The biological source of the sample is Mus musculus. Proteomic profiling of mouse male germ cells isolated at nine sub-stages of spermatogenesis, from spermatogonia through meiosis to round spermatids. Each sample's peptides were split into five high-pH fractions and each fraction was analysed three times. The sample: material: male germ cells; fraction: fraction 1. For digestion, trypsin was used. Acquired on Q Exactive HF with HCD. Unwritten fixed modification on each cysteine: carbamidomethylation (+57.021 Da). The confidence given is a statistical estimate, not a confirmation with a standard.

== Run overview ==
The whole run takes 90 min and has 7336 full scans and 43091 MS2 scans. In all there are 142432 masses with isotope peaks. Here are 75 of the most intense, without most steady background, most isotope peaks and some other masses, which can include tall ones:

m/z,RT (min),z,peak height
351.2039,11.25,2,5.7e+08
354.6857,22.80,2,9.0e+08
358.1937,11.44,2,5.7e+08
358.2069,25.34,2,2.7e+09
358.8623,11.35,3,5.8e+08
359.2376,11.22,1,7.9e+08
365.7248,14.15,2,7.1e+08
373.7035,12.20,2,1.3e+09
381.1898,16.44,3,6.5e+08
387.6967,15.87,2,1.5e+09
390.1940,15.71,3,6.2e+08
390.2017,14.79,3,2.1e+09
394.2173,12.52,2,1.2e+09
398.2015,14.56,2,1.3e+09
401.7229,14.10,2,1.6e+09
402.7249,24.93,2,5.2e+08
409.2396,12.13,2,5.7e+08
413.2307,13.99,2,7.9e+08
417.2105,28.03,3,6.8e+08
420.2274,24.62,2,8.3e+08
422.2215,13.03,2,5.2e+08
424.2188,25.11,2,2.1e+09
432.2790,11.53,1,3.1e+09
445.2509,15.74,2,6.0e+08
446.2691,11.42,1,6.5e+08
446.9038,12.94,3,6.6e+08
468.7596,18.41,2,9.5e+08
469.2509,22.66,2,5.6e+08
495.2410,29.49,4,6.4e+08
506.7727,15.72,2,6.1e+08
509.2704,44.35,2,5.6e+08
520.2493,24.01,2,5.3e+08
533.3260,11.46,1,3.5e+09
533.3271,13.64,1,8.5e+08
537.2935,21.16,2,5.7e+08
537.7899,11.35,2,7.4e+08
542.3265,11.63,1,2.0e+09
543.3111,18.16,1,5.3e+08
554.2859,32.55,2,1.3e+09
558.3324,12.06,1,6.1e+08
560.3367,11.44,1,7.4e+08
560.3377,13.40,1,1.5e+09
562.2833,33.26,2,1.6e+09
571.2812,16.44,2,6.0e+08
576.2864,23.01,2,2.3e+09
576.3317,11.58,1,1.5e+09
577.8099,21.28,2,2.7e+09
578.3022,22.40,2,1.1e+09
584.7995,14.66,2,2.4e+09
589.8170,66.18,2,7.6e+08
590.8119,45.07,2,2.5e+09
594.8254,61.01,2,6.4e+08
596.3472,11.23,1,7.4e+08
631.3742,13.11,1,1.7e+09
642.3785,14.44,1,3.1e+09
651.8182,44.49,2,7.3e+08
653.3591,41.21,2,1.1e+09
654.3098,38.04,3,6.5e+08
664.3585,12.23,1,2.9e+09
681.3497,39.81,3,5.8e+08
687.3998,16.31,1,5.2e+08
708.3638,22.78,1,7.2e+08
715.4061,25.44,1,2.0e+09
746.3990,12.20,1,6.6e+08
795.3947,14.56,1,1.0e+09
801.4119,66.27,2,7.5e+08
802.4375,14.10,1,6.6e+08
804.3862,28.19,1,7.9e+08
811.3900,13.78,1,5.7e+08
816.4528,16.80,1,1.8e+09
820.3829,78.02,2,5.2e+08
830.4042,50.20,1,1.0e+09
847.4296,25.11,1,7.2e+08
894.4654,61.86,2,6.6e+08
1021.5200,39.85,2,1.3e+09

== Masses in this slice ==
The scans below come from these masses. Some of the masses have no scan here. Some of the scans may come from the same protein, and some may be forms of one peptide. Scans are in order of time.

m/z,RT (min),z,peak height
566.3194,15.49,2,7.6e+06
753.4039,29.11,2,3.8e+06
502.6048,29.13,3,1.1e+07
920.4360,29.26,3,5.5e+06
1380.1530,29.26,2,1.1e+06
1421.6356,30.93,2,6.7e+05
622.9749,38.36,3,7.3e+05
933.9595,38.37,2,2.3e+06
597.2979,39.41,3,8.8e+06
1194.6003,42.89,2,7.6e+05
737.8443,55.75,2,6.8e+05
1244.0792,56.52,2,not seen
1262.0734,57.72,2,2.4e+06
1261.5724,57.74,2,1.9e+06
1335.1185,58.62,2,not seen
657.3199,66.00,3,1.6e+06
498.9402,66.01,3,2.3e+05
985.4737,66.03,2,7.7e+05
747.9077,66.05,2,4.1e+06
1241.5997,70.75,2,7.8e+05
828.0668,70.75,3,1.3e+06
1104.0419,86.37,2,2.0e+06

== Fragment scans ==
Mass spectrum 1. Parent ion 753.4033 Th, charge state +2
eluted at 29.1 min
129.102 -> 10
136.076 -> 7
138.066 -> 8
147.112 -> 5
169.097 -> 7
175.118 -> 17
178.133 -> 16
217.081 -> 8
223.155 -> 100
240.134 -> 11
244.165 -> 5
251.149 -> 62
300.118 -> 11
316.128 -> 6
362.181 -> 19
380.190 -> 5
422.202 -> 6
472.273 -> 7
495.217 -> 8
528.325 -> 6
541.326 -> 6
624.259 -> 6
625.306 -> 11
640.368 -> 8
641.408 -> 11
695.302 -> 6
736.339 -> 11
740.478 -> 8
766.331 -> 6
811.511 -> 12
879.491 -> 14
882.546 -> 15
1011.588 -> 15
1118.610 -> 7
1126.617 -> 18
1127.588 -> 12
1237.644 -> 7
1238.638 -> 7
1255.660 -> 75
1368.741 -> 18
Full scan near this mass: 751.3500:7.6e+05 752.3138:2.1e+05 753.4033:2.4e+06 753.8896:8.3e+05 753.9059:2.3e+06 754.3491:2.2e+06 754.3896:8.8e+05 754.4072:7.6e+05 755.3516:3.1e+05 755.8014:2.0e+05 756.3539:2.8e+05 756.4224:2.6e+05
Peak labels:
147.112	y1
244.165	y2
528.325	y4
641.408	y5
740.478	y6
811.511	y7
882.546	y8
1011.588	y9
1126.617	y10
1255.660	y11
1368.741	y12
251.149	b2
380.190	b3
495.217	b4
624.259	b5
695.302	b6
766.331	b7
129.102	y1-H2O
1237.644	y11-H2O
1238.638	y11-NH3
362.181	b3-H2O
223.155	a2
Sequence: HIEDEAAVLQRPK (very strong, 99%)
Probably co-isolated: SETAPAAPAAPAPVEK [z=2] - b2 217.081, y4 472.273, y6 640.368, y9 879.491, y12 1118.610

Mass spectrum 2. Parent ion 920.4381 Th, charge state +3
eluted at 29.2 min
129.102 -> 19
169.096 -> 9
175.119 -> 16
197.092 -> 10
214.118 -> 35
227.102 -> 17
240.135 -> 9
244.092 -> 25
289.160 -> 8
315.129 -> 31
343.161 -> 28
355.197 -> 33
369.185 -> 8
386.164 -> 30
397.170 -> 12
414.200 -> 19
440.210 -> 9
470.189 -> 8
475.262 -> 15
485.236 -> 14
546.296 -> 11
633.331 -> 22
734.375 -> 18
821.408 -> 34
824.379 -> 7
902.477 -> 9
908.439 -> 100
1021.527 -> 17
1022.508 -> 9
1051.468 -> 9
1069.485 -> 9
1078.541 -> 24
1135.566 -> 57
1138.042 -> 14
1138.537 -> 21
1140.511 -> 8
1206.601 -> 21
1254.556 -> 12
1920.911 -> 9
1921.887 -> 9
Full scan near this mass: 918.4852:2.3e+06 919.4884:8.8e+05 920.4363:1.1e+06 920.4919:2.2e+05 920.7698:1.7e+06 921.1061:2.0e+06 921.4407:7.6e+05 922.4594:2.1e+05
Peak labels:
175.119	y1
289.160	y2
475.262	y4
546.296	y5
633.331	y6
734.375	y7
821.408	y8
908.439	y9
1021.527	y10
1078.541	y11
1135.566	y12
1206.601	y13
1920.911	y20
1138.042	y23++
214.118	b2
343.161	b3
414.200	b4
485.236	b5
197.092	b2-NH3
397.170	b4-NH3
1921.887	b20-NH3
169.096	internal AP
227.102	internal PE
240.135	internal AAP
244.092	internal NE
315.129	internal NEA
355.197	internal PEK
386.164	internal NEAA
470.189	internal PQED
1138.537	y23++ M+1
Sequence: VNEAAPEKPQEDSGTAGGISSTSASVNR (very strong, 99%)

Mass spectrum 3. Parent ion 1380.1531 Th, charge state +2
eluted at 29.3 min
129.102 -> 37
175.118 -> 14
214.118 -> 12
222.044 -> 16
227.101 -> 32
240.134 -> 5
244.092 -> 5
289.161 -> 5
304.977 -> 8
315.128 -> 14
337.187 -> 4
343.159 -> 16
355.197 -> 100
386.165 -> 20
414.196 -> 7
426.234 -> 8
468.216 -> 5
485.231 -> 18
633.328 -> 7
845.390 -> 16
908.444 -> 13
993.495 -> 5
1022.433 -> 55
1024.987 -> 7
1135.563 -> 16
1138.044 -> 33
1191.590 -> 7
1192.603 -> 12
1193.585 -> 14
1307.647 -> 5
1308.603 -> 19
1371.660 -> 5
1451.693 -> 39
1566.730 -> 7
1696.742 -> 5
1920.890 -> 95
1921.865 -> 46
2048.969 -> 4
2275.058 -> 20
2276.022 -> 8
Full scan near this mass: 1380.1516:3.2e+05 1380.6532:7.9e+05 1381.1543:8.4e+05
The same neutral mass as scan 2, at another charge and at about the same time. Recurring here: that scan's b5, y1, y2, y6, y9, y12, y20 and y23++.
Peak labels:
175.118	y1
289.161	y2
633.328	y6
908.444	y9
1135.563	y12
1307.647	y14
1451.693	y16
1566.730	y17
1920.890	y20
2048.969	y21
1024.987	y21++
2275.058	y23
1138.044	y23++
214.118	b2
343.159	b3
414.196	b4
485.231	b5
1193.585	b11
1308.603	b12
468.216	b5-NH3
1921.865	b20-NH3
1371.660	p-NH3++
227.101	internal PE
240.134	internal AAP
244.092	internal NE
315.128	internal NEA
337.187	internal PEK-H2O
355.197	internal PEK
386.165	internal NEAA
426.234	internal APEK
Sequence: VNEAAPEKPQEDSGTAGGISSTSASVNR (very strong, 99%)

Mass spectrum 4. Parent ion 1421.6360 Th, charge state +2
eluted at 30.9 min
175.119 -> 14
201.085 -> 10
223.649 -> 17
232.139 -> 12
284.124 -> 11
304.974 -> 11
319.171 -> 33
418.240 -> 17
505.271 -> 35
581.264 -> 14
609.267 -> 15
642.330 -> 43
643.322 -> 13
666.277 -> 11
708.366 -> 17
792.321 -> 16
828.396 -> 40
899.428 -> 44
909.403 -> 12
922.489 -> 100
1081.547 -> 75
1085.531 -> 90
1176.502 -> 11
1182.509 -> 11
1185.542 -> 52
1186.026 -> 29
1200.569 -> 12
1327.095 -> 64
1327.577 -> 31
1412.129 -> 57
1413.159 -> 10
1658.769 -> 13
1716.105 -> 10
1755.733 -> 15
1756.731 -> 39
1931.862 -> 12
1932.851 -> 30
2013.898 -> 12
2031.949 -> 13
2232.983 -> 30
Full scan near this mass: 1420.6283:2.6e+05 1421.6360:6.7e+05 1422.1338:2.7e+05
Peak labels:
175.119	y1
232.139	y2
319.171	y3
418.240	y4
505.271	y5
642.330	y6
828.396	y8
899.428	y9
1085.531	y11
1658.769	y18
1931.862	y21
609.267	b6
666.277	b7
909.403	b10
1182.509	b13
1755.733	b20
2013.898	y22-NH3
792.321	b9-H2O
581.264	a6
1412.129	p-NH3++
284.124	internal PAD
1756.731	b20 M+1
1932.851	y21 M+1
Sequence: TSPADHGGSVGSESGGSAVDSVAGEHSVSGR as its M+2 isotope (strong, 90%)

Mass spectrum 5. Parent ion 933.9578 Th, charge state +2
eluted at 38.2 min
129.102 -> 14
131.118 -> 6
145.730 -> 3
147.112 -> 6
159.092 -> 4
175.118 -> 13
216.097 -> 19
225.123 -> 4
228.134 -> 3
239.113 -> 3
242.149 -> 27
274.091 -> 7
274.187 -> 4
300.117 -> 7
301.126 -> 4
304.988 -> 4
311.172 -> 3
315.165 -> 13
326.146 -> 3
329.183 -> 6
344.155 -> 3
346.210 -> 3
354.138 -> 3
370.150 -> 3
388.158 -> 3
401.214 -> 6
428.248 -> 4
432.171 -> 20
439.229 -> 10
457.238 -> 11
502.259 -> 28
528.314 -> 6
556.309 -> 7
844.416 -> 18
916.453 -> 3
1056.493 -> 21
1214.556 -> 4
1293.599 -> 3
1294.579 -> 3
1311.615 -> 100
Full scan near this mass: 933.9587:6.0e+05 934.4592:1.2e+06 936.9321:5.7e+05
Peak labels:
175.118	y1
401.214	y3
502.259	y4
844.416	y8
1056.493	y10
1214.556	y12
1311.615	y13
242.149	b2
329.183	b3
457.238	b4
556.309	b5
1293.599	y13-H2O
1294.579	y13-NH3
225.123	b2-NH3
311.172	b3-H2O
439.229	b4-H2O
528.314	a5
216.097	internal QS
228.134	internal QV
315.165	internal SQV
326.146	internal QSQ-H2O
344.155	internal QSQ
Sequence: LQSQVPGTPDAGVDTPER (very strong, 99%)

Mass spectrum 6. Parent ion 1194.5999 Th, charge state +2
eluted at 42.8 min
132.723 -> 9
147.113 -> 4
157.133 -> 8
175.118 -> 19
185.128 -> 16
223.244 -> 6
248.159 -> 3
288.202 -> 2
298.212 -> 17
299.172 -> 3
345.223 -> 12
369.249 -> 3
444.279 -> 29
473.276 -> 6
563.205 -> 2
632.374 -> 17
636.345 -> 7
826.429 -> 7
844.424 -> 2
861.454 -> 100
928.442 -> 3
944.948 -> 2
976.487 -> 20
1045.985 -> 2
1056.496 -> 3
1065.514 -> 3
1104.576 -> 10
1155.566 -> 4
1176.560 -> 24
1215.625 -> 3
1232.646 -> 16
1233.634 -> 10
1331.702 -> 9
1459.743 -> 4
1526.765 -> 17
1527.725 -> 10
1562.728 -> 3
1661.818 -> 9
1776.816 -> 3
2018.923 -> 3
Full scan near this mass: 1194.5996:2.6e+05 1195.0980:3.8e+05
Peak labels:
175.118	y1
288.202	y2
345.223	y3
636.345	y5
861.454	y7
976.487	y8
1104.576	y9
1232.646	y10
1331.702	y11
1661.818	y14
185.128	b2
298.212	b3
369.249	b4
928.442	b9
1056.496	b10
1155.566	b11
844.424	y7-NH3
157.133	a2
299.172	internal LAN
Sequence: ALLANQDSDQVQKDPQYQGLR as its M+1 isotope (very strong, 99%)

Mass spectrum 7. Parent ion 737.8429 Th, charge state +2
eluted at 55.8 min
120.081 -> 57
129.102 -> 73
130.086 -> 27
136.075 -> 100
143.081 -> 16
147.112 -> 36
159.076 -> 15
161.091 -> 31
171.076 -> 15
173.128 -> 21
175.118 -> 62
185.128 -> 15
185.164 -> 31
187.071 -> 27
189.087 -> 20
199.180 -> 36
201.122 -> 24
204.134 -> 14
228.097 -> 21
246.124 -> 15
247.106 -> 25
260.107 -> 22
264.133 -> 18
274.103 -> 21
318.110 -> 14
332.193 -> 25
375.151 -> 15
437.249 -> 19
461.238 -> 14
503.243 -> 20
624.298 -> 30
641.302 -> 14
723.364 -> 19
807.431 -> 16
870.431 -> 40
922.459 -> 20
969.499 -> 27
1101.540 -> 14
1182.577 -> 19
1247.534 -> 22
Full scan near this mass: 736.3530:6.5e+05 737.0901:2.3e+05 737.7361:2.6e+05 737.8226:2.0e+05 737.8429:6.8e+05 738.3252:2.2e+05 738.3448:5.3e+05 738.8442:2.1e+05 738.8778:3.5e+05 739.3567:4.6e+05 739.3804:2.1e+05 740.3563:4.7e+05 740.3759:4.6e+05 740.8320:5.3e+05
Peak labels:
147.112	y1
332.193	y3
461.238	y4
624.298	y5
723.364	y6
870.431	y7
969.499	y8
189.087	b2
375.151	b4
129.102	y1-H2O
130.086	y1-NH3
201.122	y2-NH3
171.076	b2-H2O
228.097	b3-H2O
161.091	a2
159.076	internal GE-CO
187.071	internal GE
274.103	internal SGE
318.110	internal GEM
120.081	imm F
136.075	imm Y
Sequence: TSGEMVFVYENAK (very strong, 99%)

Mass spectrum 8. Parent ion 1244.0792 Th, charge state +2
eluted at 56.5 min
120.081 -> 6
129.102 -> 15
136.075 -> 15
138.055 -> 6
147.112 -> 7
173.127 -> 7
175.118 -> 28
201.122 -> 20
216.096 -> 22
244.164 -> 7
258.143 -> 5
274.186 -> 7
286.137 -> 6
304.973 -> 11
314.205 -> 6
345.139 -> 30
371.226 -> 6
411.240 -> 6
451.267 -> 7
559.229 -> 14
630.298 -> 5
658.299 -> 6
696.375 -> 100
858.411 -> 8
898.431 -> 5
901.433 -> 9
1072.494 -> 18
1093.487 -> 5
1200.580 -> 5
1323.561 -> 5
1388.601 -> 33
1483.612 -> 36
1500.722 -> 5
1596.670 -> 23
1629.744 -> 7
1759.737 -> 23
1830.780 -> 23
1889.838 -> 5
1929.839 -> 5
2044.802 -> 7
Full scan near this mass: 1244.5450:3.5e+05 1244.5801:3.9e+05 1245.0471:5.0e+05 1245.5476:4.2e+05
Peak labels:
175.118	y1
274.186	y2
411.240	y3
696.375	y6
898.431	y8
1072.494	y10
1388.601	y14
1629.744	y16
201.122	b2
314.205	b3
371.226	b4
858.411	b9
173.127	a2
286.137	internal GLD
Sequence: SLLGLDSGDLQGGSDSSSDPSTHVR (very strong, 99%)
Probably co-isolated: SQEVDVAYICTESSSHEDYIR [z=2] - b2 216.096, b3 345.139, y3 451.267, b5 559.229, b6 658.299, y9 1093.487, y12 1483.612, y15 1830.780

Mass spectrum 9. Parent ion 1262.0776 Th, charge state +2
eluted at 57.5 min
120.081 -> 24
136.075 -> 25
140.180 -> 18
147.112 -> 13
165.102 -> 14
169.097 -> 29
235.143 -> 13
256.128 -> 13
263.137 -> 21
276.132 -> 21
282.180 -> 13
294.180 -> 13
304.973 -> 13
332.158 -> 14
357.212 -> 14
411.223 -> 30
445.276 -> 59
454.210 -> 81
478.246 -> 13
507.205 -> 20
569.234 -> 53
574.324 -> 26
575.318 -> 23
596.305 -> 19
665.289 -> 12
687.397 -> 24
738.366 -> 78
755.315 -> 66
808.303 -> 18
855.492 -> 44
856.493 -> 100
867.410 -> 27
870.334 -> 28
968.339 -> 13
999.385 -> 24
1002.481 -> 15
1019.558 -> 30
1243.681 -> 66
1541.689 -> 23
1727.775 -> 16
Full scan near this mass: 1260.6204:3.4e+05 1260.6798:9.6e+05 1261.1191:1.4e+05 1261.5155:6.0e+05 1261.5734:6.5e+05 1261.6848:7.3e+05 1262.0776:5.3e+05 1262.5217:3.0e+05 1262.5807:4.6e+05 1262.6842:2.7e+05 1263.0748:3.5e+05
Peak labels:
147.112	y1
478.246	y4
738.366	y6
867.410	y7
1541.689	y13
1727.775	y15
276.132	b2
256.128	internal SPA
332.158	internal PAY
120.081	imm F
136.075	imm Y
Sequence: FQSPAYTSVDTEETVEPYTTEK as its M+1 isotope (strong, 90%)

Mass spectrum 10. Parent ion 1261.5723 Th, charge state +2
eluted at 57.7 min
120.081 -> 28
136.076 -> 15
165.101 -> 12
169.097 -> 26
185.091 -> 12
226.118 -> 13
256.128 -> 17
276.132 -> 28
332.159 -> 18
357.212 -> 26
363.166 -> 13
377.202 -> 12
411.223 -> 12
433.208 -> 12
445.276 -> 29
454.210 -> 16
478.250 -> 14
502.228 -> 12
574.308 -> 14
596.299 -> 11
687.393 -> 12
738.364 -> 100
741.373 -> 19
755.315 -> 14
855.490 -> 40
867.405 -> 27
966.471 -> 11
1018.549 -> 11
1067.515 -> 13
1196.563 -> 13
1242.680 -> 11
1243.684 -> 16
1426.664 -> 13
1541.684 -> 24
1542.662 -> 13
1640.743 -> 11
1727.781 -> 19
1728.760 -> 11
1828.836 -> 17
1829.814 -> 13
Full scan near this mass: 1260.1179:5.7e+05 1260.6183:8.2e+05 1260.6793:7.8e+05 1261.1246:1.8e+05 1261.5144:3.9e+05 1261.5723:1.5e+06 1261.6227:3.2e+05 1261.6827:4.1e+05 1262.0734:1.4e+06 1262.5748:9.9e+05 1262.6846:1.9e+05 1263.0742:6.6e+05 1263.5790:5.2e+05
Peak labels:
377.202	y3
478.250	y4
738.364	y6
867.405	y7
966.471	y8
1067.515	y9
1196.563	y10
1426.664	y12
1541.684	y13
1640.743	y14
1727.781	y15
1828.836	y16
276.132	b2
363.166	b3
169.097	internal PA
185.091	internal SP
256.128	internal SPA
332.159	internal PAY
433.208	internal PAYT
120.081	imm F
136.076	imm Y
Sequence: FQSPAYTSVDTEETVEPYTTEK (very strong, 99%)

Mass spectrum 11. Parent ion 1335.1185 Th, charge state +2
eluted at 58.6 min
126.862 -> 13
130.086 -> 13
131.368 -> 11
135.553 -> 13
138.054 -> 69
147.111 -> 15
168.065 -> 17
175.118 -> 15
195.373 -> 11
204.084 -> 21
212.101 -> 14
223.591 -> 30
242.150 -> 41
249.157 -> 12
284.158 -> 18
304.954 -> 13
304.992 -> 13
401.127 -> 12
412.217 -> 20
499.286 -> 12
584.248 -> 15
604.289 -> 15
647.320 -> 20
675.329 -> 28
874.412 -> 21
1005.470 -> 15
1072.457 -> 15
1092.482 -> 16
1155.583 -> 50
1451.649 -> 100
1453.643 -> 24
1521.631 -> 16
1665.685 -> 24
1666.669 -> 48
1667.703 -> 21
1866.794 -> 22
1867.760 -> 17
Peak labels:
147.111	y1
604.289	y5
675.329	y6
874.412	y8
1005.470	y9
1092.482	y10
1521.631	y14
1665.685	y16
242.150	b2
130.086	y1-NH3
412.217	b4-H2O
Sequence: IQTSLTSASLGSADENSMAQADDNLK as its M+2 isotope (moderate, 80%); or IQTSLTSASLGSADEN(deam)SMAQADDNLK as its M+1 isotope (very weak, 10%)

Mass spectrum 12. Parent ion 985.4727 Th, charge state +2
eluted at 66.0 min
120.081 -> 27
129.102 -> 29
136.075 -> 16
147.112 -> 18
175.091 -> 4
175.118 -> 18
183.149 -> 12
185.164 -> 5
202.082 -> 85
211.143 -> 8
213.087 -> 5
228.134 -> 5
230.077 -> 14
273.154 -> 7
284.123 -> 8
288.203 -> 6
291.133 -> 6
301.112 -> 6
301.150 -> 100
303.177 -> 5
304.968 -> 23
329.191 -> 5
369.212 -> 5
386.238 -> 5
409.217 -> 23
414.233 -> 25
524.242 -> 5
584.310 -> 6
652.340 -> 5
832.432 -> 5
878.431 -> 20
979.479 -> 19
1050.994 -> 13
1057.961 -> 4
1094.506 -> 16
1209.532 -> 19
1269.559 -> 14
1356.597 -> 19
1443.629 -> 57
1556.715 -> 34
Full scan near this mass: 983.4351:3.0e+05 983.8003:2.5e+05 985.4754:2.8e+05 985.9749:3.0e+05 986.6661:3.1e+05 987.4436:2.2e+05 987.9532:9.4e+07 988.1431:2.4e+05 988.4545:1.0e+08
Peak labels:
175.118	y1
409.217	y3
524.242	y4
652.340	y5
878.431	y7
979.479	y8
1094.506	y9
1209.532	y10
1356.597	y11
1443.629	y12
1556.715	y13
202.082	b2
301.150	b3
414.233	b4
284.123	b3-NH3
273.154	a3
386.238	a4
120.081	imm F
Sequence: SNVLLSFDDTPEKDSFR (very strong, 99%)

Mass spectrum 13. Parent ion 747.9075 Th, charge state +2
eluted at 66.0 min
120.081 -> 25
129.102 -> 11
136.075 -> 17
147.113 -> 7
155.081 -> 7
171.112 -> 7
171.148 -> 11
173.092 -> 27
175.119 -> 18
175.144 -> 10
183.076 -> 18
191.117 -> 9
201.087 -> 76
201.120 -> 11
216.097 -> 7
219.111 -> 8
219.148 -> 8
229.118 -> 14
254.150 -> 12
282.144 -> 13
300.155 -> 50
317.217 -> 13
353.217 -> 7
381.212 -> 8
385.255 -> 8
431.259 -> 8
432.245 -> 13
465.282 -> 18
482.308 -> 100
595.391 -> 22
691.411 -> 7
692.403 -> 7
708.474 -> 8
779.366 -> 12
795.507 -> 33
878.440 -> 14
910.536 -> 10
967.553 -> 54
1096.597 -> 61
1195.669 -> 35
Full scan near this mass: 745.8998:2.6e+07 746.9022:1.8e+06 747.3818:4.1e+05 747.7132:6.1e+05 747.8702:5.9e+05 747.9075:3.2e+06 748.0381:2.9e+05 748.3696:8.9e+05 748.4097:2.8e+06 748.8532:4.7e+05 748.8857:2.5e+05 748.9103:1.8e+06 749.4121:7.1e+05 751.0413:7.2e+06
Peak labels:
175.119	y1
385.255	y3
482.308	y4
595.391	y5
708.474	y6
795.507	y7
910.536	y8
967.553	y9
1096.597	y10
1195.669	y11
201.087	b2
300.155	b3
465.282	y4-NH3
183.076	b2-H2O
282.144	b3-H2O
381.212	b4-H2O
173.092	a2
171.112	internal AV
229.118	internal VE
Sequence: EAVVEGDSILPPLR (very strong, 99%)

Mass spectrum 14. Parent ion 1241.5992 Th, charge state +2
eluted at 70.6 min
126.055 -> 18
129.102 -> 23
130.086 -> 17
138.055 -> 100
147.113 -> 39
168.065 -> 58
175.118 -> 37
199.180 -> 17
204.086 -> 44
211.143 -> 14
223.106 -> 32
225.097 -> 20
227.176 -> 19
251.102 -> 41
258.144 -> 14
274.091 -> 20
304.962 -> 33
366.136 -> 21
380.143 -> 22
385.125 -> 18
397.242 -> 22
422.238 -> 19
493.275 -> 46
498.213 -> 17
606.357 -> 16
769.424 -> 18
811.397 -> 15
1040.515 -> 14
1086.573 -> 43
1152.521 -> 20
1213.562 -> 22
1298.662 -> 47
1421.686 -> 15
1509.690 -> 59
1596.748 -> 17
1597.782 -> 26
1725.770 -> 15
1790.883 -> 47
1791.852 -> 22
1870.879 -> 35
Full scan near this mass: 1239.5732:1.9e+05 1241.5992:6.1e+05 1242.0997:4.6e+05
Peak labels:
147.113	y1
422.238	y3
493.275	y4
606.357	y5
769.424	y6
1213.562	y10
1596.748	y14
1725.770	y15
227.176	b2
129.102	y1-H2O
130.086	y1-NH3
258.144	y2-NH3
397.242	b4-H2O
199.180	a2
Sequence: LLSTVDQESPAQEDAEYLAFQK (strong, 90%)

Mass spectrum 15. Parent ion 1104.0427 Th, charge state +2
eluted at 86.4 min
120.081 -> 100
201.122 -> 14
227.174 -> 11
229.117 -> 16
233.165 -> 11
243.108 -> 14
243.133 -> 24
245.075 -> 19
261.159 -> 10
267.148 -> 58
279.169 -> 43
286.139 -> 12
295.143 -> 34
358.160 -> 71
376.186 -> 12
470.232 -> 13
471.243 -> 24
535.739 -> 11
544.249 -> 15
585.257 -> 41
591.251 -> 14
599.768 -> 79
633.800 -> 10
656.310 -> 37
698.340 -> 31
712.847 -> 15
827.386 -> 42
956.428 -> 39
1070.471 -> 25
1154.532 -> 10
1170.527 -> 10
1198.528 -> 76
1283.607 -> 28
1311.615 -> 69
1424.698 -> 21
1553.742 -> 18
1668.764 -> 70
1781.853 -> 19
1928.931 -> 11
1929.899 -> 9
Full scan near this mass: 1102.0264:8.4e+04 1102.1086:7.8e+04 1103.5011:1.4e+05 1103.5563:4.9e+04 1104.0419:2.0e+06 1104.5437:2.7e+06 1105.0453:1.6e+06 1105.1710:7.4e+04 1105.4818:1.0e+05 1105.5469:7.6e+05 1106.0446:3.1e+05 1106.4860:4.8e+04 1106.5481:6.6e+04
Peak labels:
279.169	y2
470.232	b4
585.257	b5
698.340	b6
827.386	b7
956.428	b8
1070.471	b9
535.739	b9++
1198.528	b10
599.768	b10++
1311.615	b11
656.310	b11++
1424.698	b12
712.847	b12++
1553.742	b13
1668.764	b14
1781.853	b15
1928.931	b16
261.159	y2-H2O
591.251	b10-NH3++
1170.527	a10
201.122	internal DL-CO
227.174	internal IL
229.117	internal DL
243.108	internal NQ
243.133	internal LE
245.075	internal ED
267.148	internal FF-CO
295.143	internal FF
358.160	internal EDL
376.186	internal DIF
471.243	internal ILED
120.081	imm F
Sequence: RSPEDLEENQILEDIFFI (very strong, 99%)

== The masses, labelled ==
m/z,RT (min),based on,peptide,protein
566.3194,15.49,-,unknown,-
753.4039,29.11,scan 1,HIEDEAAVLQRPK,Prmt9
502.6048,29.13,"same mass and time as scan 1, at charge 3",HIEDEAAVLQRPK,Prmt9
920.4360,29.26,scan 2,VNEAAPEKPQEDSGTAGGISSTSASVNR,Ubr4
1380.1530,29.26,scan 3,VNEAAPEKPQEDSGTAGGISSTSASVNR,Ubr4
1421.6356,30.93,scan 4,TSPADHGGSVGSESGGSAVDSVAGEHSVSGR as its M+2 isotope,Ubr4
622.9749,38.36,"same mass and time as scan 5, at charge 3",LQSQVPGTPDAGVDTPER,Zgpat
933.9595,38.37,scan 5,LQSQVPGTPDAGVDTPER,Zgpat
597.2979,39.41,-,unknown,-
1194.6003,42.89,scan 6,ALLANQDSDQVQKDPQYQGLR as its M+1 isotope,Sars2
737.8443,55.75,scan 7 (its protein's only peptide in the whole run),TSGEMVFVYENAK,Btbd10 (rests on one peptide)
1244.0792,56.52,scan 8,SLLGLDSGDLQGGSDSSSDPSTHVR,Tsc2
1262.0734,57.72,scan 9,FQSPAYTSVDTEETVEPYTTEK as its M+1 isotope,Prmt9
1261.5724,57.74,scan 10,FQSPAYTSVDTEETVEPYTTEK,Prmt9
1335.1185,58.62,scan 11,IQTSLTSASLGSADENSMAQADDNLK as its M+2 isotope (uncertain),Tsc2
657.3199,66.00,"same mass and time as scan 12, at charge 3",SNVLLSFDDTPEKDSFR,Tsc2
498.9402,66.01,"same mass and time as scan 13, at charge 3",EAVVEGDSILPPLR,Zgpat
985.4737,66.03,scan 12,SNVLLSFDDTPEKDSFR,Tsc2
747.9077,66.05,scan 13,EAVVEGDSILPPLR,Zgpat
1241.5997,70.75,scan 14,LLSTVDQESPAQEDAEYLAFQK,Zgpat
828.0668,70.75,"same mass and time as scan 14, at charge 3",LLSTVDQESPAQEDAEYLAFQK,Zgpat
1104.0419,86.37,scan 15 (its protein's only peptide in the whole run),RSPEDLEENQILEDIFFI,Kiaa1328 (rests on one peptide)

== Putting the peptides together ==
- Scans 1, 9 and 10: 2 peptides of Protein arginine N-methyltransferase 9 (Prmt9, Q3U3W5). These scans cover residues 335-356 and 640-652 of its 846 residues.
- Scans 2, 3 and 4: 2 peptides of E3 ubiquitin-protein ligase UBR4 (Ubr4, A2AN08). These scans cover residues 2881-2911 and 3764-3791 of its 5180 residues.
- Scans 5, 13 and 14: 3 peptides of Zinc finger CCCH-type with G patch domain-containing protein (Zgpat, Q8VDM1). These scans cover residues 62-83, 256-269 and 402-419 of its 511 residues.
- Scans 8, 11 and 12: 3 peptides of Tuberin (Tsc2, Q61037). These scans cover residues 918-934, 991-1016 and 1079-1103 of its 1814 residues.